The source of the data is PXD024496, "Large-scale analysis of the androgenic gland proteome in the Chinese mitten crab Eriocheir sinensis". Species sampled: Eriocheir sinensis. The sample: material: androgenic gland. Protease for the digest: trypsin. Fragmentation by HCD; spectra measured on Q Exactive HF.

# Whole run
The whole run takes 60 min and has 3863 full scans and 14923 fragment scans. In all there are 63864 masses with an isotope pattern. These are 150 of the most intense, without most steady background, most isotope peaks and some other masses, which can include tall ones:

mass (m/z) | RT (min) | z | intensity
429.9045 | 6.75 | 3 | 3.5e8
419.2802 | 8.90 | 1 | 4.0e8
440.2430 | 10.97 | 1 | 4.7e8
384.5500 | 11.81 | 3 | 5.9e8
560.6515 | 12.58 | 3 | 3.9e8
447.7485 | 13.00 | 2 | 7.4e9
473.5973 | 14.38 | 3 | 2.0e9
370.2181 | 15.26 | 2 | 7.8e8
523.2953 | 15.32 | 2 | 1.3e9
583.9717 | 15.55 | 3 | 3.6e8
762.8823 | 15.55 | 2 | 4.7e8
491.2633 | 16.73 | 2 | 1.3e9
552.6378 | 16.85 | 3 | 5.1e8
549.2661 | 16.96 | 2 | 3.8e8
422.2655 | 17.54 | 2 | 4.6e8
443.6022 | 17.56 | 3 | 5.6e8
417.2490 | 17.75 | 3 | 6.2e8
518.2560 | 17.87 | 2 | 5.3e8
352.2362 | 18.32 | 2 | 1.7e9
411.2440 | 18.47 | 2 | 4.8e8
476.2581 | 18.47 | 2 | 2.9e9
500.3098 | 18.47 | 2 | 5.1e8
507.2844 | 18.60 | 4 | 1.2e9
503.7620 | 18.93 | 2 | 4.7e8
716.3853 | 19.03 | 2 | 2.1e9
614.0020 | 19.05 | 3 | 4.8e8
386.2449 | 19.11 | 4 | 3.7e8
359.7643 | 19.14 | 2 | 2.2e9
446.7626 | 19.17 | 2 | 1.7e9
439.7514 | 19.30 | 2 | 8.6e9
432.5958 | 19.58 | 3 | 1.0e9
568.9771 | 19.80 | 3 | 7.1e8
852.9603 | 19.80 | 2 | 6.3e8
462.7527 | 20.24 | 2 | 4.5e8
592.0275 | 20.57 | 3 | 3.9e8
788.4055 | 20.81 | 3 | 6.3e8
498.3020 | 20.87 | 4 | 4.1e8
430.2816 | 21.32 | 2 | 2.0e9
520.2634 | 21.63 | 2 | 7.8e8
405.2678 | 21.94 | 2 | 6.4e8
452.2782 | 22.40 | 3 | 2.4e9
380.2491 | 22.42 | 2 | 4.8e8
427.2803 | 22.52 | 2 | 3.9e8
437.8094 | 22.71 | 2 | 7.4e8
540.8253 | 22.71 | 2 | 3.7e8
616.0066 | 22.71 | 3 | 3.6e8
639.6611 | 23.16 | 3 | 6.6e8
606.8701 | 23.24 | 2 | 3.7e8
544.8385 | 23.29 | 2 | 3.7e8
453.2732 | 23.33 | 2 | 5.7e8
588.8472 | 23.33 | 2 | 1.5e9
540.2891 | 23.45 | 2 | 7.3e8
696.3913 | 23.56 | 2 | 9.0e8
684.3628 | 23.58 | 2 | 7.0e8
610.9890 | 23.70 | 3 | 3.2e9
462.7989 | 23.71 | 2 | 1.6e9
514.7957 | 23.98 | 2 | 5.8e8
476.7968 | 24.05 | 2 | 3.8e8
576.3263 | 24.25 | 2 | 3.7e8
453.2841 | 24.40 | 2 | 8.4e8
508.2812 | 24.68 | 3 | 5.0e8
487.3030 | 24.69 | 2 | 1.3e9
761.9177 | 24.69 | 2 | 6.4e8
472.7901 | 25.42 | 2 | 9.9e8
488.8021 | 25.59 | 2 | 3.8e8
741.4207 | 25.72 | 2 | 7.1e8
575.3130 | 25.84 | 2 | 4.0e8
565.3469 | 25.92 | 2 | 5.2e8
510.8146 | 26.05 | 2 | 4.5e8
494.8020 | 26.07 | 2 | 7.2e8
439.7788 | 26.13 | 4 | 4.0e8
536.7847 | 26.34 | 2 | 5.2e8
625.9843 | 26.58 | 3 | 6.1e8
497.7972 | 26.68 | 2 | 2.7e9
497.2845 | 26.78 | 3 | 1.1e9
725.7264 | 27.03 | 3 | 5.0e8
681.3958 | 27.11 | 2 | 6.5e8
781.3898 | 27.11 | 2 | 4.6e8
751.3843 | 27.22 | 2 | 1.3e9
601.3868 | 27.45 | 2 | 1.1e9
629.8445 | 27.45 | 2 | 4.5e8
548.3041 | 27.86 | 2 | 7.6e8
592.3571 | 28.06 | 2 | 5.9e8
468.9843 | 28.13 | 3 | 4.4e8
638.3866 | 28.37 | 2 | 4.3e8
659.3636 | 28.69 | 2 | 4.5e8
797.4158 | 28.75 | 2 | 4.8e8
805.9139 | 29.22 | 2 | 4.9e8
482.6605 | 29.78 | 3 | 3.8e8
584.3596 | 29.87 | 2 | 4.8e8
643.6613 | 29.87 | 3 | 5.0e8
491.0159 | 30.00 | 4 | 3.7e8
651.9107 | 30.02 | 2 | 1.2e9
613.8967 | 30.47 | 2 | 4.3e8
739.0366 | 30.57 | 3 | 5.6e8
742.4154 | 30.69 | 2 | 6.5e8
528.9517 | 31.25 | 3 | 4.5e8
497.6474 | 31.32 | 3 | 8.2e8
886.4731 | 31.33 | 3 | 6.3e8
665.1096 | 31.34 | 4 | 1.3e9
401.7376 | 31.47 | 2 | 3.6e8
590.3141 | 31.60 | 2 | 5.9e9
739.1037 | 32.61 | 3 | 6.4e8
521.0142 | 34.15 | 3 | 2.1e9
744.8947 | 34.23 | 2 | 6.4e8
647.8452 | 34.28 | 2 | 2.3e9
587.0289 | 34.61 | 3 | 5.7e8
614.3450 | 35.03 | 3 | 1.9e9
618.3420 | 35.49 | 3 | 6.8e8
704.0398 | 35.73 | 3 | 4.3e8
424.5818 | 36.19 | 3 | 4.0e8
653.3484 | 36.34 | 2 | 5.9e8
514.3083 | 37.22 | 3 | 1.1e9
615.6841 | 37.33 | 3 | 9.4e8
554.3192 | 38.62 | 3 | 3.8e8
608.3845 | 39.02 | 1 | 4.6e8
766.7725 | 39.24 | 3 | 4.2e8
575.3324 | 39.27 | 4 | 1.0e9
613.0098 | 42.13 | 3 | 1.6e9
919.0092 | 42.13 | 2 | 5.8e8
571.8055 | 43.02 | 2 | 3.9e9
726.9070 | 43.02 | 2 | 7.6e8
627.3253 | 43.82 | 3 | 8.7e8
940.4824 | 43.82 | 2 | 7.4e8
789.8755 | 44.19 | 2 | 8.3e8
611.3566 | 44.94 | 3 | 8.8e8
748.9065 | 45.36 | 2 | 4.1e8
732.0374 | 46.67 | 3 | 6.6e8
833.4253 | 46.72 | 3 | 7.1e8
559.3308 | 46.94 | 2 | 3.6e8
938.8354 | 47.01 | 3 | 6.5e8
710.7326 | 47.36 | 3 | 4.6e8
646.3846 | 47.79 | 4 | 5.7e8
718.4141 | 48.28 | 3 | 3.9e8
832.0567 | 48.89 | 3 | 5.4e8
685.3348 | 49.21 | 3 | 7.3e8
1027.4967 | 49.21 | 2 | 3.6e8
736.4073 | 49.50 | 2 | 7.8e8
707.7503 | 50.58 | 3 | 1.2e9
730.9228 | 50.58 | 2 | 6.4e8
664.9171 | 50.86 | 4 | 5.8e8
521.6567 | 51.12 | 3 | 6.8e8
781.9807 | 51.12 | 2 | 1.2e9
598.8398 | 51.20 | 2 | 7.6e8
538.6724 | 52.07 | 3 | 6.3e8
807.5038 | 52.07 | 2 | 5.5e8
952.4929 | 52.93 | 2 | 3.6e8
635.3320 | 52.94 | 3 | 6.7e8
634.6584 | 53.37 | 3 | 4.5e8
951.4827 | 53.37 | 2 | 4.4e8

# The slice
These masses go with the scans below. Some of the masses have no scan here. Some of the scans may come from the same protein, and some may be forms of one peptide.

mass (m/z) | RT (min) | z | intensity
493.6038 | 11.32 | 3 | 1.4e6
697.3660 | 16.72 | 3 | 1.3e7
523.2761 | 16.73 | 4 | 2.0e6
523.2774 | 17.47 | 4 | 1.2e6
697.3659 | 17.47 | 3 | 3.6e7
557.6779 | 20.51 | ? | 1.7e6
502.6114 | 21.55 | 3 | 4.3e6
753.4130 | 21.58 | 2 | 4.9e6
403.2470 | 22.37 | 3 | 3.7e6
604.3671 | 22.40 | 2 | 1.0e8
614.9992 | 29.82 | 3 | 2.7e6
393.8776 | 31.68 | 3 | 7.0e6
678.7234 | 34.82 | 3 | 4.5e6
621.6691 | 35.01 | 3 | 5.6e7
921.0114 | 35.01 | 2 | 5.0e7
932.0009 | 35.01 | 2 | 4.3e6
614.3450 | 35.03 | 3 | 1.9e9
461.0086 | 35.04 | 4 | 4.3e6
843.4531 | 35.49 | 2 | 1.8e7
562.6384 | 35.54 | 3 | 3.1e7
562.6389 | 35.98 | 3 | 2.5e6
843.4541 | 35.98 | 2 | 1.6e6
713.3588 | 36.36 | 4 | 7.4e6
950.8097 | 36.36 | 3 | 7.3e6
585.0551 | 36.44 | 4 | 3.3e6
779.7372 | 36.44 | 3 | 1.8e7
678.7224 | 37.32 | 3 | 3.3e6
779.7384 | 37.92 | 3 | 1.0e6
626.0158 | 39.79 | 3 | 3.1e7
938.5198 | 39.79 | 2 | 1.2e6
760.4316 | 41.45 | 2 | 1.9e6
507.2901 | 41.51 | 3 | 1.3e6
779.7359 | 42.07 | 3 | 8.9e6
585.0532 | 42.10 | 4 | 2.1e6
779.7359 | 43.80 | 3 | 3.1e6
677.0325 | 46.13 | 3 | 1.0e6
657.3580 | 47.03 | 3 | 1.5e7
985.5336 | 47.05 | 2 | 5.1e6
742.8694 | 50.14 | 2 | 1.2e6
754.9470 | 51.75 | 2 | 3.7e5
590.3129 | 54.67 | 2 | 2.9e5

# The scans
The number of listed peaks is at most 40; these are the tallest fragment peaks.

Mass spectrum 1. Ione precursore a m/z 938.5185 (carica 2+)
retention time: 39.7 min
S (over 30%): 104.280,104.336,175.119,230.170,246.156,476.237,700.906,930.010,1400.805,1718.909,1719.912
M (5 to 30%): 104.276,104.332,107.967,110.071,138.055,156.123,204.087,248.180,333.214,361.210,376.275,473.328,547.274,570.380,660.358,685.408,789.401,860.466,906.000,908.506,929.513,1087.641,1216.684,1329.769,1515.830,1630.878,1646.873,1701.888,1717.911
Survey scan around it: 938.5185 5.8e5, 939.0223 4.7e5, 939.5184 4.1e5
Ranking:
1. (tmt)-MDALENQLK(tmt)EAR (near certain)
Identified fragments: 175.12 -> y1 | 230.17 -> tag ion | 246.16 -> y2 | 333.21 -> a1 | 361.21 -> b1 | 476.24 -> b2 | 547.27 -> b3 | 660.36 -> b4 | 700.91 -> y10²⁺ | 789.40 -> b5 | 929.51 -> parent-H2O²⁺ | 930.01 -> parent-NH3²⁺ | 1087.64 -> y7 | 1216.68 -> y8 | 1329.77 -> y9 | 1400.81 -> y10 | 1515.83 -> y11 | 1630.88 -> b10

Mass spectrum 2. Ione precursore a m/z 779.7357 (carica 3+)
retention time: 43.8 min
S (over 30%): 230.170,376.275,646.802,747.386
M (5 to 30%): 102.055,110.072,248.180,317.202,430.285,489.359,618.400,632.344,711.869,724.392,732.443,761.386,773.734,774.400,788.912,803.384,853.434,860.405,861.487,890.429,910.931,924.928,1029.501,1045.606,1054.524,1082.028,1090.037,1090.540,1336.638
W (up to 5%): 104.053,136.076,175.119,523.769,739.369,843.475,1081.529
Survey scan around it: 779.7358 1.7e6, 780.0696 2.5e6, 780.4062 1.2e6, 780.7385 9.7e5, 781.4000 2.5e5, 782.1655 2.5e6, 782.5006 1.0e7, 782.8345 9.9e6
Ranking:
1. (tmt)-SLSDEERMDALENQ(deam)LK(tmt) (near certain)
Identified fragments: 102.06 -> immonium E | 104.05 -> immonium M | 230.17 -> tag ion | 317.20 -> b1 | 376.28 -> y1 | 430.29 -> b2 | 489.36 -> y2 | 523.77 -> b7²⁺ | 618.40 -> y3 | 632.34 -> b4 | 646.80 -> b9²⁺ | 724.39 -> y10²⁺ | 732.44 -> y4 | 761.39 -> b5 | 773.73 -> parent-H2O³⁺ | 788.91 -> y11²⁺ | 803.38 -> b12²⁺ | 843.48 -> y5-H2O | 853.43 -> y12²⁺ | 860.41 -> b13²⁺ | 861.49 -> y5 | 890.43 -> b6 | 924.93 -> b14²⁺ | 1029.50 -> b7-NH3 | 1045.61 -> y7

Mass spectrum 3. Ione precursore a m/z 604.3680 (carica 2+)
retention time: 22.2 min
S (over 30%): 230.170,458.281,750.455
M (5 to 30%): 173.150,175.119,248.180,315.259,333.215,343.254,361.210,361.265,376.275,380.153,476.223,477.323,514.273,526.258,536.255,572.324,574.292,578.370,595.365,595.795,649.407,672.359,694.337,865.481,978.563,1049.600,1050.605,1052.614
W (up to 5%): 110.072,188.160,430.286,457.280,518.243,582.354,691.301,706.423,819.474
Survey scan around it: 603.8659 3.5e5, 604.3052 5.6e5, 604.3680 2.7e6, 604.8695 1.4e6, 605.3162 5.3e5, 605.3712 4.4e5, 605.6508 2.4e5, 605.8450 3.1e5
Ranking:
1. (tmt)-LN(deam)TATTK(tmt) (near certain)
Identified fragments: 230.17 -> tag ion | 315.26 -> a1 | 343.25 -> b1 | 376.28 -> y1 | 430.29 -> a2 | 458.28 -> b2 | 477.32 -> y2 | 578.37 -> y3 | 595.37 -> parent-H2O²⁺ | 649.41 -> y4 | 750.46 -> y5 | 865.48 -> y6

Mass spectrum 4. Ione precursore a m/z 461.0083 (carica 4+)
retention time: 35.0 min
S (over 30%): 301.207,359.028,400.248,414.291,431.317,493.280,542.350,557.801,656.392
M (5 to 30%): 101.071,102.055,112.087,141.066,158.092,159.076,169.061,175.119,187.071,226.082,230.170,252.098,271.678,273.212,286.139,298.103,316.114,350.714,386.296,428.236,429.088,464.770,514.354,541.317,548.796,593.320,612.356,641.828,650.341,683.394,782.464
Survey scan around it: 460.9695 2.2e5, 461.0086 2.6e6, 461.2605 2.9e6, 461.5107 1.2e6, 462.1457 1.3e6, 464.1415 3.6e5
Ranking:
1. (tmt)-ALQNAEGEVAALNRR (near certain)
Identified fragments: 101.07 -> immonium Q | 102.06 -> immonium E | 112.09 -> immonium R-NH3 | 158.09 -> y1-NH3 | 159.08 -> int(EG-CO) | 169.06 -> int(EG-H2O) | 175.12 -> y1 | 187.07 -> int(EG) | 230.17 -> tag ion | 273.21 -> a1 | 286.14 -> int(GEV) | 298.10 -> int(EGE-H2O) | 301.21 -> b1 | 316.11 -> int(EGE) | 350.71 -> y6²⁺ | 386.30 -> a2 | 400.25 -> y7²⁺ | 414.29 -> b2 | 428.24 -> y3-NH3 | 464.77 -> y8²⁺ | 493.28 -> y9²⁺ | 514.35 -> a3 | 541.32 -> y4-NH3 | 542.35 -> b3 | 548.80 -> y10-H2O²⁺ | 557.80 -> y10²⁺ | 593.32 -> y11²⁺ | 612.36 -> y5-NH3 | 641.83 -> y12-NH3²⁺ | 650.34 -> y12²⁺ | 656.39 -> b4 | 683.39 -> y6-NH3 | 782.46 -> y7-NH3

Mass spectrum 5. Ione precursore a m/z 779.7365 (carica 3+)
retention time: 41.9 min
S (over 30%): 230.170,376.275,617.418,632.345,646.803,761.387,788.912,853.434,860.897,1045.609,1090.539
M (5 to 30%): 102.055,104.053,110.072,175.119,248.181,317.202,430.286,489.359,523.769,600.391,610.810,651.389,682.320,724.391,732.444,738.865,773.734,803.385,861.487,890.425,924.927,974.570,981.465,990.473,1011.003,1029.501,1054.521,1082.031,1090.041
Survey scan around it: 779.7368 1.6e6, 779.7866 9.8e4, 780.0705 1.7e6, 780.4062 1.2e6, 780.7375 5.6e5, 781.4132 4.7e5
The same precursor as scan 2, but 2 min earlier. A modification may sit on another residue here, which would move the fragments between the two sites. Shared peaks include that scan's y1, y2, y4, y5, y7, y10²⁺, y11²⁺ and y12²⁺.
Ranking:
1. (tmt)-SLSDEERMDALEN(deam)QLK(tmt) (near certain)
Identified fragments: 102.06 -> immonium E | 104.05 -> immonium M | 230.17 -> tag ion | 317.20 -> b1 | 376.28 -> y1 | 430.29 -> b2 | 489.36 -> y2 | 523.77 -> b7²⁺ | 600.39 -> y3-NH3 | 617.42 -> y3 | 632.35 -> b4 | 646.80 -> b9²⁺ | 682.32 -> b10²⁺ | 724.39 -> y10²⁺ | 732.44 -> y4 | 738.87 -> b11²⁺ | 761.39 -> b5 | 773.73 -> parent-H2O³⁺ | 788.91 -> y11²⁺ | 803.39 -> b12²⁺ | 853.43 -> y12²⁺ | 860.90 -> b13²⁺ | 861.49 -> y5 | 890.43 -> b6 | 924.93 -> b14²⁺ | 974.57 -> y6 | 981.47 -> b15²⁺ | 1011.00 -> y15²⁺ | 1029.50 -> b7-NH3 | 1045.61 -> y7

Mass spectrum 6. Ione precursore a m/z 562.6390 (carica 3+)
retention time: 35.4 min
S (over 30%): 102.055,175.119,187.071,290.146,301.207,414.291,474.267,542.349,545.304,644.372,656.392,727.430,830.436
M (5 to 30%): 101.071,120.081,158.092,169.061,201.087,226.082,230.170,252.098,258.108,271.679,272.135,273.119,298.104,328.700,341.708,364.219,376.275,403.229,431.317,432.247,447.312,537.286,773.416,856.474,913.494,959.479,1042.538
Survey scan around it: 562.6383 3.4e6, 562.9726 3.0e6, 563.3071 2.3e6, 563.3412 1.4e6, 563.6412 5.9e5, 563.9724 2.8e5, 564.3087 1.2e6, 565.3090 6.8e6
Compared with scan 4, the neutral mass is about 155.11 Da lighter. Recurring here: scan 4's b1, b2, b3, b4 and y1.
Ranking:
1. (tmt)-ALQNAEGEVAALN(deam)R (near certain)
Identified fragments: 101.07 -> immonium Q | 102.06 -> immonium E | 158.09 -> y1-NH3 | 169.06 -> int(EG-H2O) | 175.12 -> y1 | 187.07 -> int(EG) | 201.09 -> int(AE) | 230.17 -> tag ion | 258.11 -> int(AEG) | 272.14 -> y2-H2O | 273.12 -> y2-NH3 | 290.15 -> y2 | 301.21 -> b1 | 403.23 -> y3 | 414.29 -> b2 | 474.27 -> y4 | 542.35 -> b3 | 545.30 -> y5 | 644.37 -> y6 | 656.39 -> b4 | 727.43 -> b5 | 773.42 -> y7 | 830.44 -> y8 | 856.47 -> b6 | 913.49 -> b7 | 959.48 -> y9 | 1042.54 -> b8

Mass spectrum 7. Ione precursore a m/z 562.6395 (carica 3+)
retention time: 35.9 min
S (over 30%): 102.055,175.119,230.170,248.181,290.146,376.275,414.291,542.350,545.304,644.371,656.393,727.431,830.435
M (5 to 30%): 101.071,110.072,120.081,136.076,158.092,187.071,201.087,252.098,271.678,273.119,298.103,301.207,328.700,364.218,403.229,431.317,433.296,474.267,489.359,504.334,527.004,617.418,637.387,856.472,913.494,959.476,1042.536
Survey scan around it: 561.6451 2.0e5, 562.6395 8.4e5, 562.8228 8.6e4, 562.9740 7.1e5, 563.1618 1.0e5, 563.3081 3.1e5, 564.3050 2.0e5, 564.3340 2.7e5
The same precursor as scan 6. The peaks in common include that scan's y1, y2, y3, y4, y5, y6, y8 and y9.
Ranking:
1. (tmt)-ALQNAEGEVAALN(deam)R (near certain)
Identified fragments: 101.07 -> immonium Q | 102.06 -> immonium E | 158.09 -> y1-NH3 | 175.12 -> y1 | 187.07 -> int(EG) | 201.09 -> int(AE) | 230.17 -> tag ion | 273.12 -> y2-NH3 | 290.15 -> y2 | 301.21 -> b1 | 403.23 -> y3 | 414.29 -> b2 | 474.27 -> y4 | 542.35 -> b3 | 545.30 -> y5 | 644.37 -> y6 | 656.39 -> b4 | 727.43 -> b5 | 830.44 -> y8 | 856.47 -> b6 | 913.49 -> b7 | 959.48 -> y9 | 1042.54 -> b8

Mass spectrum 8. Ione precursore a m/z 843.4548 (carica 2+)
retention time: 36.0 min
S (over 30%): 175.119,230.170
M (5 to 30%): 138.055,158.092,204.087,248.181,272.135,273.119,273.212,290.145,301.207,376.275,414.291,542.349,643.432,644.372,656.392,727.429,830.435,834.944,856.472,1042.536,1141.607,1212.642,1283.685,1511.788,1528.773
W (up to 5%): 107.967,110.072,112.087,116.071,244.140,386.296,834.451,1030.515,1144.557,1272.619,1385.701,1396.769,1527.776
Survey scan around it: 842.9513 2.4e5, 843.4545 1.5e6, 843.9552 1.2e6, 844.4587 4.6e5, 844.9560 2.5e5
The same neutral mass as scan 6, at another charge. Recurring here: that scan's b4, b5, b6, b8, y1, y2, y6 and y8.
Ranking:
1. (tmt)-ALQNAEGEVAALN(deam)R (near certain)
Identified fragments: 112.09 -> immonium R-NH3 | 158.09 -> y1-NH3 | 175.12 -> y1 | 230.17 -> tag ion | 272.14 -> y2-H2O | 273.12 -> y2-NH3 | 273.21 -> a1 | 290.15 -> y2 | 301.21 -> b1 | 386.30 -> a2 | 414.29 -> b2 | 542.35 -> b3 | 644.37 -> y6 | 656.39 -> b4 | 727.43 -> b5 | 830.44 -> y8 | 834.45 -> parent-H2O²⁺ | 834.94 -> parent-NH3²⁺ | 856.47 -> b6 | 1030.52 -> y10 | 1042.54 -> b8 | 1141.61 -> b9 | 1144.56 -> y11 | 1212.64 -> b10 | 1272.62 -> y12 | 1283.69 -> b11 | 1385.70 -> y13 | 1396.77 -> b12 | 1511.79 -> b13

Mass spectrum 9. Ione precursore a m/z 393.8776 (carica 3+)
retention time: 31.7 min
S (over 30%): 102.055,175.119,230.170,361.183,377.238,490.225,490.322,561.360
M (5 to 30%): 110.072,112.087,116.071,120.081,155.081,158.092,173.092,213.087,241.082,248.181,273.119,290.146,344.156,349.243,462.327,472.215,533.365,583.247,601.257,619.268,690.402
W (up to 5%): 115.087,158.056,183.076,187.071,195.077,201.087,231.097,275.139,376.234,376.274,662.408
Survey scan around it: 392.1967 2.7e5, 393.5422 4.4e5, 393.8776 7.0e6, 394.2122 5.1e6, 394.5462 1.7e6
Ranking:
1. (tmt)-FLAEEADR (near certain)
Identified fragments: 102.06 -> immonium E | 112.09 -> immonium R-NH3 | 120.08 -> immonium F | 158.09 -> y1-NH3 | 173.09 -> int(AE-CO) | 175.12 -> y1 | 183.08 -> int(AE-H2O) | 187.07 -> int(AD) | 201.09 -> int(AE) | 230.17 -> tag ion | 273.12 -> y2-NH3 | 290.15 -> y2 | 344.16 -> y3-NH3 | 349.24 -> a1 | 361.18 -> y3 | 377.24 -> b1 | 462.33 -> a2 | 472.22 -> y4-H2O | 490.23 -> y4 | 490.32 -> b2 | 533.37 -> a3 | 561.36 -> b3 | 601.26 -> y5-H2O | 619.27 -> y5 | 662.41 -> a4 | 690.40 -> b4

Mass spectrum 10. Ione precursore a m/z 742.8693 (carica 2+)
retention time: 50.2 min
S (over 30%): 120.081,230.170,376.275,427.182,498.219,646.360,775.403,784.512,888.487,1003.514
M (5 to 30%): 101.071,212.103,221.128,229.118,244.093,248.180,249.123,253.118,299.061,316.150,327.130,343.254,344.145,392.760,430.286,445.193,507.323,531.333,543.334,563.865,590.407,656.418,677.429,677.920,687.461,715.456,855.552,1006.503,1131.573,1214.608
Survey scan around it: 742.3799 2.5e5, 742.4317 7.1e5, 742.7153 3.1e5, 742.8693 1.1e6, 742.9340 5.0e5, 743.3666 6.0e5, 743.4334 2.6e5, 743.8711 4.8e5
Ranking:
1. (tmt)-SITDELDQTFS (near certain)
Identified fragments: 101.07 -> immonium Q | 120.08 -> immonium F | 230.17 -> tag ion | 253.12 -> y2 | 430.29 -> b2 | 531.33 -> b3 | 646.36 -> b4 | 775.40 -> b5 | 888.49 -> b6 | 1003.51 -> b7 | 1131.57 -> b8 | 1214.61 -> b9-H2O

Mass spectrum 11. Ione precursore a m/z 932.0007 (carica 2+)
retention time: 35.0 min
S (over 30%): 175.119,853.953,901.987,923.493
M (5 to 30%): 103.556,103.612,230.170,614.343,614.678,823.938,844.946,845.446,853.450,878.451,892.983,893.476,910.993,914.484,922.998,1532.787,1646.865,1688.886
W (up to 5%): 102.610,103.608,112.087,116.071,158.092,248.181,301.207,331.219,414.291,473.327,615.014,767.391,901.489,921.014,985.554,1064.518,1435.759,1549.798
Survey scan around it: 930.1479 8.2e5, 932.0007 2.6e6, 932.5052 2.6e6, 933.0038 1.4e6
Ranking: no peptide assigned

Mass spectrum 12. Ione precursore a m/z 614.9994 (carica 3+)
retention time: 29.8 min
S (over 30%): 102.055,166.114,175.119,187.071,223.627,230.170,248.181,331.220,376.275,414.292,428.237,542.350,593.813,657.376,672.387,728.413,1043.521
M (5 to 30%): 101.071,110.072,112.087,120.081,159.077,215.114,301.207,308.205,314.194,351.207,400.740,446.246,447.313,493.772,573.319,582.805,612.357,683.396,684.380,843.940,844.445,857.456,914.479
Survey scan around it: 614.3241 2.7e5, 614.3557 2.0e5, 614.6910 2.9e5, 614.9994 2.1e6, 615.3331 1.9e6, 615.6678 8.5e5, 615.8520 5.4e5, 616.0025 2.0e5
Compared with scan 4, this peptide measures about 1.97 Da heavier. Recurring here: scan 4's b1, b2, b3 and y1.
Ranking:
1. (tmt)-ALQN(deam)AEGEVAALN(deam)RR (near certain)
Identified fragments: 101.07 -> immonium Q | 102.06 -> immonium E | 112.09 -> immonium R-NH3 | 159.08 -> int(N(deam)A-CO) | 166.11 -> y2²⁺ | 175.12 -> y1 | 187.07 -> int(N(deam)A) | 215.11 -> y3-NH3²⁺ | 223.63 -> y3²⁺ | 230.17 -> tag ion | 301.21 -> b1 | 314.19 -> y2-NH3 | 331.22 -> y2 | 351.21 -> y6²⁺ | 400.74 -> y7²⁺ | 414.29 -> b2 | 428.24 -> y3-H2O | 446.25 -> y3 | 493.77 -> y9²⁺ | 542.35 -> b3 | 593.81 -> y11²⁺ | 657.38 -> b4 | 684.38 -> y6-NH3 | 728.41 -> b5 | 857.46 -> b6 | 914.48 -> b7 | 1043.52 -> b8

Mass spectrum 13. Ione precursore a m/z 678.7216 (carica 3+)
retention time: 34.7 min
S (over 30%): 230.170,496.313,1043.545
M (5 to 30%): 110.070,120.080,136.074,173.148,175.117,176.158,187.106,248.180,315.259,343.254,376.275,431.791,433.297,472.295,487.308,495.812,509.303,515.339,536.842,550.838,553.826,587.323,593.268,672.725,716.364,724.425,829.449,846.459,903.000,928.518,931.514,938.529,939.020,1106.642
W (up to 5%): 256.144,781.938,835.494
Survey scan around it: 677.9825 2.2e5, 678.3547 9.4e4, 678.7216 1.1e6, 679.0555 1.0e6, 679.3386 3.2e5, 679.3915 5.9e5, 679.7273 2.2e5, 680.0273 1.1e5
Ranking:
1. (tmt)-LEDELVN(deam)EK(tmt)EK(tmt) (near certain)
Identified fragments: 230.17 -> tag ion | 315.26 -> a1 | 343.25 -> b1 | 376.28 -> y1 | 431.79 -> y3²⁺ | 472.30 -> b2 | 487.31 -> y2-H2O | 496.31 -> y4²⁺ | 553.83 -> y5²⁺ | 587.32 -> b3 | 672.73 -> parent-H2O³⁺ | 716.36 -> b4 | 724.43 -> y8²⁺ | 781.94 -> y9²⁺ | 829.45 -> b5 | 846.46 -> y10²⁺ | 928.52 -> b6 | 1043.55 -> b7 | 1106.64 -> y5

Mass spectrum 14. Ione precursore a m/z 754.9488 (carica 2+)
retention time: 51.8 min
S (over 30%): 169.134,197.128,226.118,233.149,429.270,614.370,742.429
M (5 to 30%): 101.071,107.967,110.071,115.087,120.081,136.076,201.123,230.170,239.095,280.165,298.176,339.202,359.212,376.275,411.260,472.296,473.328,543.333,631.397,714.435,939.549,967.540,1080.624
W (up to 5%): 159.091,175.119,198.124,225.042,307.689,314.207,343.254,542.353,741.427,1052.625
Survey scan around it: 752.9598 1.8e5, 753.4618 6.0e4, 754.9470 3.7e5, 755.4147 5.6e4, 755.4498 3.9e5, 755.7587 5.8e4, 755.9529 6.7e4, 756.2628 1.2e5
Ranking:
1. (tmt)-ELAAQPQIPVTL (near certain)
Identified fragments: 101.07 -> immonium Q | 169.13 -> int(PV-CO) | 197.13 -> int(PV) | 198.12 -> int(QP-CO) | 201.12 -> int(VT) | 226.12 -> int(QP) | 230.17 -> tag ion | 233.15 -> y2 | 280.17 -> int(PVT-H2O) | 298.18 -> int(PVT) | 314.21 -> y3-H2O | 339.20 -> int(PQI) | 359.21 -> b1 | 411.26 -> y4-H2O | 429.27 -> y4 | 472.30 -> b2 | 542.35 -> y5 | 543.33 -> b3 | 614.37 -> b4 | 714.44 -> a5 | 742.43 -> b5 | 939.55 -> a7 | 967.54 -> b7 | 1052.63 -> a8 | 1080.62 -> b8

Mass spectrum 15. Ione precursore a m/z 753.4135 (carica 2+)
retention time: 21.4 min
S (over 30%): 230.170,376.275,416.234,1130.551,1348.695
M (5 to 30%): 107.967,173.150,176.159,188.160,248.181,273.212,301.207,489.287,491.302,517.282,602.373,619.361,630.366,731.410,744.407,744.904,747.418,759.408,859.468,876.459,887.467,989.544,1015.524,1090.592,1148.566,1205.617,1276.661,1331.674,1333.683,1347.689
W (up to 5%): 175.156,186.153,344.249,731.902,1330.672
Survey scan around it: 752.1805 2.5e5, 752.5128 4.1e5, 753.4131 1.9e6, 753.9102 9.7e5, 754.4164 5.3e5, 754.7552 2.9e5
Ranking:
1. (tmt)-ADTLEQQN(deam)K(tmt) (near certain)
Identified fragments: 230.17 -> tag ion | 273.21 -> a1 | 301.21 -> b1 | 376.28 -> y1 | 416.23 -> b2 | 489.29 -> a3 | 491.30 -> y2 | 517.28 -> b3 | 602.37 -> a4 | 619.36 -> y3 | 630.37 -> b4 | 731.41 -> a5 | 744.41 -> parent-H2O²⁺ | 744.90 -> parent-NH3²⁺ | 747.42 -> y4 | 759.41 -> b5 | 859.47 -> a6 | 876.46 -> y5 | 887.47 -> b6 | 989.54 -> y6 | 1015.52 -> b7 | 1090.59 -> y7 | 1130.55 -> b8 | 1205.62 -> y8

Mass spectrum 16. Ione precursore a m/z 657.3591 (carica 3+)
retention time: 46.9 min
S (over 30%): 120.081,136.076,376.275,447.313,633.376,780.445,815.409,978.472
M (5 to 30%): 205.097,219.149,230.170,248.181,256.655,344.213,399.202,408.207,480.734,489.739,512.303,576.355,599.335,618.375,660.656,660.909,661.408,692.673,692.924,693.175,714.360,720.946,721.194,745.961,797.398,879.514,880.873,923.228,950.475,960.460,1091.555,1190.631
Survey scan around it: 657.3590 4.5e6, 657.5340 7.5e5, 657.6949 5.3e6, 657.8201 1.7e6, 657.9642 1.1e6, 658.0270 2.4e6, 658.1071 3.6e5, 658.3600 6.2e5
Ranking:
1. (tmt)-NPASDTYIVFGEAK(tmt) (near certain)
Identified fragments: 120.08 -> immonium F | 136.08 -> immonium Y | 205.10 -> int(FG) | 230.17 -> tag ion | 344.21 -> b1 | 376.28 -> y1 | 447.31 -> y2 | 512.30 -> b3 | 576.36 -> y3 | 599.34 -> b4 | 633.38 -> y4 | 714.36 -> b5 | 780.45 -> y5 | 797.40 -> b6-H2O | 815.41 -> b6 | 879.51 -> y6 | 950.48 -> a7 | 960.46 -> b7-H2O | 978.47 -> b7 | 1091.56 -> b8 | 1190.63 -> b9

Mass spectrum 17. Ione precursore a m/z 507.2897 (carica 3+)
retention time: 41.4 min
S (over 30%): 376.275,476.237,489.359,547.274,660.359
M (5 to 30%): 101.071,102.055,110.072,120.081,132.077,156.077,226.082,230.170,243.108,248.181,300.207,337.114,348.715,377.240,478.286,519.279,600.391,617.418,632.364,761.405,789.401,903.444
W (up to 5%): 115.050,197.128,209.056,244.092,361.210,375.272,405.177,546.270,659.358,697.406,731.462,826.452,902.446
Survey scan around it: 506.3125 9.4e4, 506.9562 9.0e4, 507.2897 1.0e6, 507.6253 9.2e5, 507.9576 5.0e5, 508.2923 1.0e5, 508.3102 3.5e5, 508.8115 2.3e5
Compared with scan 1, this peptide measures about 356.18 Da lighter. The peaks in common include scan 1's b1, b2, b3, b4 and b5. Shifted by that mass: that scan's y7 to 731.46 (y4 here).
Ranking:
1. (tmt)-MDALENQLK(tmt) (near certain)
Identified fragments: 101.07 -> immonium Q | 102.06 -> immonium E | 226.08 -> int(EN-H2O) | 230.17 -> tag ion | 243.11 -> int(NQ) | 244.09 -> int(EN) | 361.21 -> b1 | 376.28 -> y1 | 476.24 -> b2 | 489.36 -> y2 | 519.28 -> a3 | 547.27 -> b3 | 600.39 -> y3-NH3 | 617.42 -> y3 | 632.36 -> a4 | 660.36 -> b4 | 731.46 -> y4 | 761.41 -> a5 | 789.40 -> b5 | 903.44 -> b6

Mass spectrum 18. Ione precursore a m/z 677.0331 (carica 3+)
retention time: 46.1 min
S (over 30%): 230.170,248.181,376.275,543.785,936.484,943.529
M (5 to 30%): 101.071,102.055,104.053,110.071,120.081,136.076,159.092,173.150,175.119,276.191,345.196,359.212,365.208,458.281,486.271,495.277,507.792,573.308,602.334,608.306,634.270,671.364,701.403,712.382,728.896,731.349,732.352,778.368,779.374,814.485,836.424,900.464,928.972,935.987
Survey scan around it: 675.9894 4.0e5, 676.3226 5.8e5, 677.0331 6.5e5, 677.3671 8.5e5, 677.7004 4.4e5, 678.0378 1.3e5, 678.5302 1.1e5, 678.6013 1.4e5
Ranking:
1. (tmt)-EVDRLEDELVN(-nh3)EK(tmt) (likely)
Identified fragments: 102.06 -> immonium E | 230.17 -> tag ion | 359.21 -> b1 | 365.21 -> b4²⁺ | 376.28 -> y1 | 458.28 -> b2 | 486.27 -> b6²⁺ | 543.79 -> b7²⁺ | 573.31 -> b3 | 602.33 -> y3 | 608.31 -> b8²⁺ | 701.40 -> y4 | 712.38 -> b4-NH3 | 728.90 -> y10²⁺ | 814.49 -> y5 | 943.53 -> y6

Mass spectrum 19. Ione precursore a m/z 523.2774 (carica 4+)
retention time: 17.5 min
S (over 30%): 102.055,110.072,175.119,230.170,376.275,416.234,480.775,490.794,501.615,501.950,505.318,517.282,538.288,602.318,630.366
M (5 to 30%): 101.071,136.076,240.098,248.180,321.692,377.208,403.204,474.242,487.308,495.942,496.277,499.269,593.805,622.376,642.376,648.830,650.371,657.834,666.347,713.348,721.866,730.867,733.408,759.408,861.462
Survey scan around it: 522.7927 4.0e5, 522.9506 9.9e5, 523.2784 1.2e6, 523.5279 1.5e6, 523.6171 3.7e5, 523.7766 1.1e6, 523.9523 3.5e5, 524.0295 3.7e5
Relative to scan 15, the neutral mass is about 584.27 Da heavier. The peaks in common include scan 15's b2, b3, b4 and b5.
Ranking:
1. (tmt)-ADTLEQQN(deam)K(tmt)EANNR (near certain)
Identified fragments: 101.07 -> immonium Q | 102.06 -> immonium E | 175.12 -> y1 | 230.17 -> tag ion | 403.20 -> y3 | 416.23 -> b2 | 474.24 -> y4 | 480.78 -> y6²⁺ | 487.31 -> int(K(tmt)E) | 499.27 -> b3-H2O | 517.28 -> b3 | 538.29 -> y7²⁺ | 593.81 -> y8-NH3²⁺ | 602.32 -> y8²⁺ | 630.37 -> b4 | 657.83 -> y9-NH3²⁺ | 666.35 -> y9²⁺ | 721.87 -> y10-H2O²⁺ | 730.87 -> y10²⁺ | 759.41 -> b5

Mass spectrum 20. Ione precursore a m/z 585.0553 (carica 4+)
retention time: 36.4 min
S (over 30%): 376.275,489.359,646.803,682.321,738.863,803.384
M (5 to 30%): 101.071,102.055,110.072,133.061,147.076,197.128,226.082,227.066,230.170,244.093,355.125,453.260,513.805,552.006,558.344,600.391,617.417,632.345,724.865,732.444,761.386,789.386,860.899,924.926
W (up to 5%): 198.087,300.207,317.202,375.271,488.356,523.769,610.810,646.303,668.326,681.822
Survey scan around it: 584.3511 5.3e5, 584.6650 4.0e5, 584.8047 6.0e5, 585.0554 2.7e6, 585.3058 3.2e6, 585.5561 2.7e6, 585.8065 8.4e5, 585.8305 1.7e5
Same neutral mass as scan 5, in a different charge state, but 6 min earlier. Shared peaks include scan 5's b11²⁺, b12²⁺, b13²⁺, b14²⁺, y1, y2, y3 and y4.
Ranking:
1. (tmt)-SLSDEERMDALEN(deam)QLK(tmt) (near certain)
Identified fragments: 101.07 -> immonium Q | 102.06 -> immonium E | 230.17 -> tag ion | 244.09 -> int(N(deam)Q) | 317.20 -> b1 | 376.28 -> y1 | 489.36 -> y2 | 523.77 -> b7²⁺ | 600.39 -> y3-NH3 | 617.42 -> y3 | 632.35 -> b4 | 646.80 -> b9²⁺ | 682.32 -> b10²⁺ | 732.44 -> y4 | 738.86 -> b11²⁺ | 761.39 -> b5 | 803.38 -> b12²⁺ | 860.90 -> b13²⁺ | 924.93 -> b14²⁺

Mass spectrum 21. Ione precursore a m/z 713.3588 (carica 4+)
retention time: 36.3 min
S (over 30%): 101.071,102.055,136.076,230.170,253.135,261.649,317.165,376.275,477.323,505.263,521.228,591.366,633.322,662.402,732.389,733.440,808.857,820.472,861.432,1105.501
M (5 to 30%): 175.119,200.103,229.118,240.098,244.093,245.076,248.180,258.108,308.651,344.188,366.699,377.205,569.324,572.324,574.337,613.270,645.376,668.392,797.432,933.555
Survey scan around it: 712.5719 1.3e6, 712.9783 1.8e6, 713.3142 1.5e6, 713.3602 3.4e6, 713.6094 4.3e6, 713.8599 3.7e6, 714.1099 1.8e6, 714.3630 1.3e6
Ranking:
1. (tmt)-M(ox)QQVEN(deam)ELDQAQEQLSAANTK(tmt) (very likely)
Identified fragments: 101.07 -> immonium Q | 102.06 -> immonium E | 200.10 -> int(QA) | 229.12 -> int(VE) | 230.17 -> tag ion | 240.10 -> int(QE-H2O) | 244.09 -> int(DQ) | 245.08 -> int(EN(deam)) | 258.11 -> int(QE) | 376.28 -> y1 | 377.21 -> b1 | 477.32 -> y2 | 505.26 -> b2 | 569.32 -> b3-CH4SO | 574.34 -> y3-NH3 | 591.37 -> y3 | 633.32 -> b3 | 645.38 -> y4-NH3 | 662.40 -> y4 | 668.39 -> b4-CH4SO | 732.39 -> b4 | 733.44 -> y5 | 797.43 -> b5-CH4SO | 820.47 -> y6 | 861.43 -> b5 | 933.56 -> y7 | 1105.50 -> b7

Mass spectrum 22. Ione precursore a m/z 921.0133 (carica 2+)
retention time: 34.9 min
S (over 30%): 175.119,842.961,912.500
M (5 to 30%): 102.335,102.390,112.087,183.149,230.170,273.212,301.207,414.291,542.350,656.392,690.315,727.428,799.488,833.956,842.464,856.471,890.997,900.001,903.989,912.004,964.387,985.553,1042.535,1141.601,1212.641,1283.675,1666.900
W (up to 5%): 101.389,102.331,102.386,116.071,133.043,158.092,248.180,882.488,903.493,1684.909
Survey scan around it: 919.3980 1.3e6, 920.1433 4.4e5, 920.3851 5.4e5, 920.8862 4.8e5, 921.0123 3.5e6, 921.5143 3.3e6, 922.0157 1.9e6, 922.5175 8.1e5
Same neutral mass as scan 4, in a different charge state and at about the same time. Recurring here: that scan's b1, b2, b3, b4 and y1.
Ranking:
1. (tmt)-ALQNAEGEVAALNRR (near certain)
Identified fragments: 112.09 -> immonium R-NH3 | 158.09 -> y1-NH3 | 175.12 -> y1 | 230.17 -> tag ion | 273.21 -> a1 | 301.21 -> b1 | 414.29 -> b2 | 542.35 -> b3 | 656.39 -> b4 | 727.43 -> b5 | 799.49 -> y7 | 833.96 -> b14²⁺ | 856.47 -> b6 | 912.00 -> parent-H2O²⁺ | 912.50 -> parent-NH3²⁺ | 985.55 -> y9 | 1042.54 -> b8 | 1141.60 -> b9 | 1212.64 -> b10 | 1283.68 -> b11 | 1666.90 -> b14

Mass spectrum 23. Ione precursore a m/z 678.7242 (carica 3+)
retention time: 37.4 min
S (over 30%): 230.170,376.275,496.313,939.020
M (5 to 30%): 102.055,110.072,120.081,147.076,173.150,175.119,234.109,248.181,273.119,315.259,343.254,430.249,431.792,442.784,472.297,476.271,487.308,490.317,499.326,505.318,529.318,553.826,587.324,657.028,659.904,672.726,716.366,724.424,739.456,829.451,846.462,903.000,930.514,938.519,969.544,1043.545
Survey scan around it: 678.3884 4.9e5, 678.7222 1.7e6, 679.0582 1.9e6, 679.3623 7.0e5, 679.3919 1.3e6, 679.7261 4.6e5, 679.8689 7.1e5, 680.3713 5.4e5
Same precursor as scan 13, but 3 min later. Recurring here: scan 13's b5, b7, y1, y3²⁺, y4²⁺, y5²⁺, y8²⁺ and y10²⁺.
Ranking:
1. (tmt)-LEDELVN(deam)EK(tmt)EK(tmt) (near certain)
Identified fragments: 102.06 -> immonium E | 230.17 -> tag ion | 315.26 -> a1 | 343.25 -> b1 | 376.28 -> y1 | 431.79 -> y3²⁺ | 472.30 -> b2 | 487.31 -> y2-H2O | 496.31 -> y4²⁺ | 505.32 -> y2 | 553.83 -> y5²⁺ | 587.32 -> b3 | 659.90 -> y7²⁺ | 672.73 -> parent-H2O³⁺ | 716.37 -> b4 | 724.42 -> y8²⁺ | 829.45 -> b5 | 846.46 -> y10²⁺ | 1043.55 -> b7

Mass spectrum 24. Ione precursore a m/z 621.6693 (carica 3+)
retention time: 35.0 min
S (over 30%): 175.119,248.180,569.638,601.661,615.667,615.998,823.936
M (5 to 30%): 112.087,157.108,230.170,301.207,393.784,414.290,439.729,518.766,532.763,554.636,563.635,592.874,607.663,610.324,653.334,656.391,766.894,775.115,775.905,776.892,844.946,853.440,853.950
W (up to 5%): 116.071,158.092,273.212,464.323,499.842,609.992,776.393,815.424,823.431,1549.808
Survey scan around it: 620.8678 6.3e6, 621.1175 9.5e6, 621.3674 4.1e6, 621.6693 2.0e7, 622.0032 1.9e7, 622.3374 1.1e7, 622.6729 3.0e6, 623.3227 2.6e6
Ranking:
1. (tmt)-ALQNAEGEVAALNRR + a sodium ion in place of a proton (+21.982 Da) (site open) (toss-up)
Identified fragments: 112.09 -> immonium R-NH3 | 157.11 -> y1-H2O | 158.09 -> y1-NH3 | 175.12 -> y1 | 230.17 -> tag ion | 273.21 -> a1 | 301.21 -> b1 | 414.29 -> b2 | 615.67 -> parent-H2O³⁺ | 616.00 -> parent-NH3³⁺ | 656.39 -> b4 | 844.95 -> b14²⁺

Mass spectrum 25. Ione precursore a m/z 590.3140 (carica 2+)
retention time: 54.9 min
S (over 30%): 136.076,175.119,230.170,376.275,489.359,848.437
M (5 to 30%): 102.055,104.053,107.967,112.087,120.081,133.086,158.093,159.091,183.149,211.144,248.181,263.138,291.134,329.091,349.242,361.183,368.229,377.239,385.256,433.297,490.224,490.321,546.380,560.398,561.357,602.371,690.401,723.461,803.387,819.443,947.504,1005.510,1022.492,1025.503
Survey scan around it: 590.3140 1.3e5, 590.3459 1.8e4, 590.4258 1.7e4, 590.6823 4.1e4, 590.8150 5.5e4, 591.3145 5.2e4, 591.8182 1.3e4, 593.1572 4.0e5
Same neutral mass as scan 9, at another charge, but 23 min later. Shared peaks include scan 9's b1, b2, b3, b4, y1, y3 and y4.
Ranking:
1. (tmt)-FLAEEADR (near certain)
Identified fragments: 102.06 -> immonium E | 112.09 -> immonium R-NH3 | 120.08 -> immonium F | 158.09 -> y1-NH3 | 175.12 -> y1 | 230.17 -> tag ion | 349.24 -> a1 | 361.18 -> y3 | 377.24 -> b1 | 490.22 -> y4 | 490.32 -> b2 | 561.36 -> b3 | 690.40 -> b4 | 803.39 -> y7 | 819.44 -> b5 | 1005.51 -> b7

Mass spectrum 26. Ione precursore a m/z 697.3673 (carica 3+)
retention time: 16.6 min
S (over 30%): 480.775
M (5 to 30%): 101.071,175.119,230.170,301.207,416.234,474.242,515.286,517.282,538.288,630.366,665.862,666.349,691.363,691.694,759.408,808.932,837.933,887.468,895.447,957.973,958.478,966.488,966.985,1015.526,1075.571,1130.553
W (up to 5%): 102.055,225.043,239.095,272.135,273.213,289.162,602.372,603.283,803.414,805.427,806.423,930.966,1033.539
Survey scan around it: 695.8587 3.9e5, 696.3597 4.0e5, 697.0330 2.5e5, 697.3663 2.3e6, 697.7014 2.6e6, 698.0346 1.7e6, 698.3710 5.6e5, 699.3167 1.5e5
Same neutral mass as scan 19, in a different charge state. Shared peaks include scan 19's b3, b4, b5, y1, y4, y6²⁺, y7²⁺ and y9²⁺.
Ranking:
1. (tmt)-ADTLEQQN(deam)K(tmt)EANNR (near certain)
Identified fragments: 101.07 -> immonium Q | 102.06 -> immonium E | 175.12 -> y1 | 230.17 -> tag ion | 272.14 -> y2-NH3 | 273.21 -> a1 | 289.16 -> y2 | 301.21 -> b1 | 416.23 -> b2 | 474.24 -> y4 | 480.78 -> y6²⁺ | 517.28 -> b3 | 538.29 -> y7²⁺ | 602.37 -> a4 | 603.28 -> y5 | 630.37 -> b4 | 666.35 -> y9²⁺ | 691.36 -> parent-H2O³⁺ | 691.69 -> parent-NH3³⁺ | 759.41 -> b5 | 808.93 -> b10²⁺ | 837.93 -> y12²⁺ | 887.47 -> b6 | 895.45 -> y13²⁺ | 1015.53 -> b7 | 1075.57 -> y7 | 1130.55 -> b8

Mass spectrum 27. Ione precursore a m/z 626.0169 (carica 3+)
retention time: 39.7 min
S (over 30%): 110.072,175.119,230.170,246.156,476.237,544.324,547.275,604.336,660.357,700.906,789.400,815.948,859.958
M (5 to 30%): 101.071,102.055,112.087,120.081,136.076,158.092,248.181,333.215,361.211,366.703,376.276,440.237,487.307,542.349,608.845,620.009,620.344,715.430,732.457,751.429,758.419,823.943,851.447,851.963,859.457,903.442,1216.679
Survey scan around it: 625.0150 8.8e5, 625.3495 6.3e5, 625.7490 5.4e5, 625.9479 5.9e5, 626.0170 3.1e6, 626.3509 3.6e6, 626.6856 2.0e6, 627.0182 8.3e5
Same neutral mass as scan 1, in a different charge state and at about the same time. Recurring here: that scan's b2, b3, b4, b5, y1, y2, y8 and y10²⁺.
Ranking:
1. (tmt)-MDALENQLK(tmt)EAR (near certain)
Identified fragments: 101.07 -> immonium Q | 102.06 -> immonium E | 112.09 -> immonium R-NH3 | 158.09 -> y1-NH3 | 175.12 -> y1 | 230.17 -> tag ion | 246.16 -> y2 | 333.22 -> a1 | 361.21 -> b1 | 476.24 -> b2 | 487.31 -> y6²⁺ | 544.32 -> y7²⁺ | 547.28 -> b3 | 608.85 -> y8²⁺ | 620.01 -> parent-H2O³⁺ | 620.34 -> parent-NH3³⁺ | 660.36 -> b4 | 700.91 -> y10²⁺ | 715.43 -> y4-NH3 | 732.46 -> y4 | 751.43 -> b9²⁺ | 758.42 -> y11²⁺ | 789.40 -> b5 | 815.95 -> b10²⁺ | 903.44 -> b6 | 1216.68 -> y8

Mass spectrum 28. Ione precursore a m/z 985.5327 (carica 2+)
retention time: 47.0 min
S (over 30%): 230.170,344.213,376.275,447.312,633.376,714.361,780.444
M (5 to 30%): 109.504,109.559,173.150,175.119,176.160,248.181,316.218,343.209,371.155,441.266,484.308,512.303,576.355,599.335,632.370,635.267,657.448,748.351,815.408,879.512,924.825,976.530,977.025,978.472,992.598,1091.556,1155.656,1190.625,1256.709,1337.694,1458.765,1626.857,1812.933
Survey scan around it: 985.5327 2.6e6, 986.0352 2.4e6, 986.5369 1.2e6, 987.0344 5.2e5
The same neutral mass as scan 16, at another charge and at about the same time. Shared peaks include that scan's b8, b9, y1, y2, y3, y4, y5 and y6.
Ranking:
1. (tmt)-NPASDTYIVFGEAK(tmt) (near certain)
Identified fragments: 230.17 -> tag ion | 316.22 -> a1 | 344.21 -> b1 | 371.16 -> int(PASD) | 376.28 -> y1 | 441.27 -> b2 | 447.31 -> y2 | 484.31 -> a3 | 512.30 -> b3 | 576.36 -> y3 | 599.34 -> b4 | 633.38 -> y4 | 635.27 -> int(PASDTY) | 714.36 -> b5 | 780.44 -> y5 | 815.41 -> b6 | 879.51 -> y6 | 976.53 -> parent-H2O²⁺ | 977.03 -> parent-NH3²⁺ | 978.47 -> b7 | 992.60 -> y7 | 1091.56 -> b8 | 1155.66 -> y8 | 1190.63 -> b9 | 1256.71 -> y9 | 1337.69 -> b10 | 1458.77 -> y11 | 1626.86 -> y13

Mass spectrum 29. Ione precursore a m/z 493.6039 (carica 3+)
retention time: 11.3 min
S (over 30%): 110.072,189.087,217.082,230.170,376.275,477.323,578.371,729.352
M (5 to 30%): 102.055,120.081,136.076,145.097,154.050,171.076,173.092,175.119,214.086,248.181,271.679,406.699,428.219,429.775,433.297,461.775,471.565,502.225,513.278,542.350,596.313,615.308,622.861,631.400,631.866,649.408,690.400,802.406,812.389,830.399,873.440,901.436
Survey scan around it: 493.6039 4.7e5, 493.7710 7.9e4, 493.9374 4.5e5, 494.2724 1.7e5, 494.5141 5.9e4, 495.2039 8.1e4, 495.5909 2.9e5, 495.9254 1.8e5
Against scan 3, this peptide measures about 271.07 Da heavier. Recurring here: that scan's y1, y2, y3 and y4. Moved by the same mass: scan 3's b2 to 729.35 (b6 here).
Ranking:
1. SEERLNTATTK(tmt) (near certain)
Identified fragments: 102.06 -> immonium E | 145.10 -> int(TA-CO) | 173.09 -> int(TA) | 189.09 -> a2 | 217.08 -> b2 | 230.17 -> tag ion | 376.28 -> y1 | 406.70 -> b7-H2O²⁺ | 477.32 -> y2 | 502.23 -> b4 | 513.28 -> int(ERLN) | 578.37 -> y3 | 615.31 -> b5 | 622.86 -> y9-H2O²⁺ | 631.40 -> y4-H2O | 631.87 -> y9²⁺ | 649.41 -> y4 | 729.35 -> b6 | 802.41 -> a7 | 812.39 -> b7-H2O | 830.40 -> b7 | 873.44 -> a8 | 901.44 -> b8

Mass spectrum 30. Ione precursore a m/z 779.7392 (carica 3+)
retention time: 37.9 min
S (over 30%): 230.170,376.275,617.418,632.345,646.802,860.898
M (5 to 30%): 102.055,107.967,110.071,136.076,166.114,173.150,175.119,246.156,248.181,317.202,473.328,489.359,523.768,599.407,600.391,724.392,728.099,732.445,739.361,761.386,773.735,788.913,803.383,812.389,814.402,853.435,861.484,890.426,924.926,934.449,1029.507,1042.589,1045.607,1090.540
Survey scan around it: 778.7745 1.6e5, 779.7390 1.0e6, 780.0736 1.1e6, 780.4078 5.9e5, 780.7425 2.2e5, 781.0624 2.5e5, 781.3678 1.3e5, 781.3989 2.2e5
Same neutral mass as scan 20, in a different charge state, but 2 min later. Shared peaks include scan 20's b9²⁺, b12²⁺, b13²⁺, b14²⁺, y1, y2, y3 and y4.
Ranking:
1. (tmt)-SLSDEERMDALEN(deam)QLK(tmt) (near certain)
Identified fragments: 102.06 -> immonium E | 230.17 -> tag ion | 317.20 -> b1 | 376.28 -> y1 | 489.36 -> y2 | 523.77 -> b7²⁺ | 599.41 -> y3-H2O | 600.39 -> y3-NH3 | 617.42 -> y3 | 632.35 -> b4 | 646.80 -> b9²⁺ | 724.39 -> y10²⁺ | 732.45 -> y4 | 761.39 -> b5 | 773.74 -> parent-H2O³⁺ | 788.91 -> y11²⁺ | 803.38 -> b12²⁺ | 853.44 -> y12²⁺ | 860.90 -> b13²⁺ | 861.48 -> y5 | 890.43 -> b6 | 924.93 -> b14²⁺ | 1029.51 -> b7-NH3 | 1045.61 -> y7

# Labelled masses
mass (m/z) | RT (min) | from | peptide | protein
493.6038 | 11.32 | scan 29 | SEERLNTATTK(tmt) | Tropomyosin (A4URH3)
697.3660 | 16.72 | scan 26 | (tmt)-ADTLEQQN(deam)K(tmt)EANNR | Tropomyosin (A4URH3)
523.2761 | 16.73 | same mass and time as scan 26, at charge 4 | (tmt)-ADTLEQQN(deam)K(tmt)EANNR | Tropomyosin (A4URH3)
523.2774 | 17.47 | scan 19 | (tmt)-ADTLEQQN(deam)K(tmt)EANNR | Tropomyosin (A4URH3)
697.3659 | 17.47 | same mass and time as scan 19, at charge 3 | (tmt)-ADTLEQQN(deam)K(tmt)EANNR | Tropomyosin (A4URH3)
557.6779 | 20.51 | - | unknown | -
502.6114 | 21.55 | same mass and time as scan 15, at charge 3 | (tmt)-ADTLEQQN(deam)K(tmt) | Tropomyosin (A4URH3)
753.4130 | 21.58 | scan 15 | (tmt)-ADTLEQQN(deam)K(tmt) | Tropomyosin (A4URH3)
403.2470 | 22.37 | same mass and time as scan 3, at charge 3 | (tmt)-LN(deam)TATTK(tmt) | Tropomyosin (A4URH3)
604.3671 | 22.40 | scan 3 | (tmt)-LN(deam)TATTK(tmt) | Tropomyosin (A4URH3)
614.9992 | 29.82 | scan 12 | (tmt)-ALQN(deam)AEGEVAALN(deam)RR | Tropomyosin (A4URH3)
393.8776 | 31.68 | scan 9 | (tmt)-FLAEEADR | Tropomyosin (A4URH3)
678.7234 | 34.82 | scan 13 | (tmt)-LEDELVN(deam)EK(tmt)EK(tmt) | Tropomyosin (A4URH3)
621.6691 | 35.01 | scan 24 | (tmt)-ALQNAEGEVAALNRR with a sodium ion in place of a proton (+21.982 Da); the site is not settled (only a guess) | Tropomyosin (A4URH3), if the peptide is right
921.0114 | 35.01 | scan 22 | (tmt)-ALQNAEGEVAALNRR | Tropomyosin (A4URH3)
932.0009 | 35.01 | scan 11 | unknown | -
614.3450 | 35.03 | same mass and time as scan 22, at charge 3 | (tmt)-ALQNAEGEVAALNRR | Tropomyosin (A4URH3)
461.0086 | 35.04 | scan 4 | (tmt)-ALQNAEGEVAALNRR | Tropomyosin (A4URH3)
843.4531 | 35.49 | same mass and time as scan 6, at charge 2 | (tmt)-ALQNAEGEVAALN(deam)R | Tropomyosin (A4URH3)
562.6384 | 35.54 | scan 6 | (tmt)-ALQNAEGEVAALN(deam)R | Tropomyosin (A4URH3)
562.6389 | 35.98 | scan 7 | (tmt)-ALQNAEGEVAALN(deam)R | Tropomyosin (A4URH3)
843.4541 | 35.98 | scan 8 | (tmt)-ALQNAEGEVAALN(deam)R | Tropomyosin (A4URH3)
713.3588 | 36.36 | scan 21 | (tmt)-M(ox)QQVEN(deam)ELDQAQEQLSAANTK(tmt) | Tropomyosin (A4URH3)
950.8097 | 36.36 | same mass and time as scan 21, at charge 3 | (tmt)-M(ox)QQVEN(deam)ELDQAQEQLSAANTK(tmt) | Tropomyosin (A4URH3)
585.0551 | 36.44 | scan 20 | (tmt)-SLSDEERMDALEN(deam)QLK(tmt) | Tropomyosin (A4URH3)
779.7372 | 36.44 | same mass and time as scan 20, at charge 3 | (tmt)-SLSDEERMDALEN(deam)QLK(tmt) | Tropomyosin (A4URH3)
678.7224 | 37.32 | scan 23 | (tmt)-LEDELVN(deam)EK(tmt)EK(tmt) | Tropomyosin (A4URH3)
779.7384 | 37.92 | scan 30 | (tmt)-SLSDEERMDALEN(deam)QLK(tmt) | Tropomyosin (A4URH3)
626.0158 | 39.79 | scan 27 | (tmt)-MDALENQLK(tmt)EAR | Tropomyosin (A4URH3)
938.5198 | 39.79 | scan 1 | (tmt)-MDALENQLK(tmt)EAR | Tropomyosin (A4URH3)
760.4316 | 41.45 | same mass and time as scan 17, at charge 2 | (tmt)-MDALENQLK(tmt) | Tropomyosin (A4URH3)
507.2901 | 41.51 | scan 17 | (tmt)-MDALENQLK(tmt) | Tropomyosin (A4URH3)
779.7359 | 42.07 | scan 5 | (tmt)-SLSDEERMDALEN(deam)QLK(tmt) | Tropomyosin (A4URH3)
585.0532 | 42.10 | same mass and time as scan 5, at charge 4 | (tmt)-SLSDEERMDALEN(deam)QLK(tmt) | Tropomyosin (A4URH3)
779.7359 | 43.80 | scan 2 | (tmt)-SLSDEERMDALENQ(deam)LK(tmt) | Tropomyosin (A4URH3)
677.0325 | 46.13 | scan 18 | (tmt)-EVDRLEDELVN(-nh3)EK(tmt) (uncertain) | Tropomyosin (A4URH3), if the peptide is right
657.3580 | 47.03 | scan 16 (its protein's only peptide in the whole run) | (tmt)-NPASDTYIVFGEAK(tmt) | NACA (rests on one peptide)
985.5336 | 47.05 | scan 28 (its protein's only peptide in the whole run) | (tmt)-NPASDTYIVFGEAK(tmt) | NACA (rests on one peptide)
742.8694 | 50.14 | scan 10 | (tmt)-SITDELDQTFS | Tropomyosin (A4URH3)
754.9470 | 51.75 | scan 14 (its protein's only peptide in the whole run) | (tmt)-ELAAQPQIPVTL | Serine proteinase inhibitor-3 (A0A0N6WA16) (rests on one peptide)
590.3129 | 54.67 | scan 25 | (tmt)-FLAEEADR | Tropomyosin (A4URH3)

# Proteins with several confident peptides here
- Scans 1, 2, 3, 4, 5, 6, 7, 8, 9, 10, 12, 13, 15, 17, 19, 20, 21, 22, 23, 25, 26, 27, 29 and 30: 13 peptides of Tropomyosin (A4URH3, Eriocheir sinensis). These scans cover residues 22-35, 50-70, 77-91, 102-112, 134-160, 256-266 and 269-279 of its 284 residues. Scans 18 and 24 may belong here too.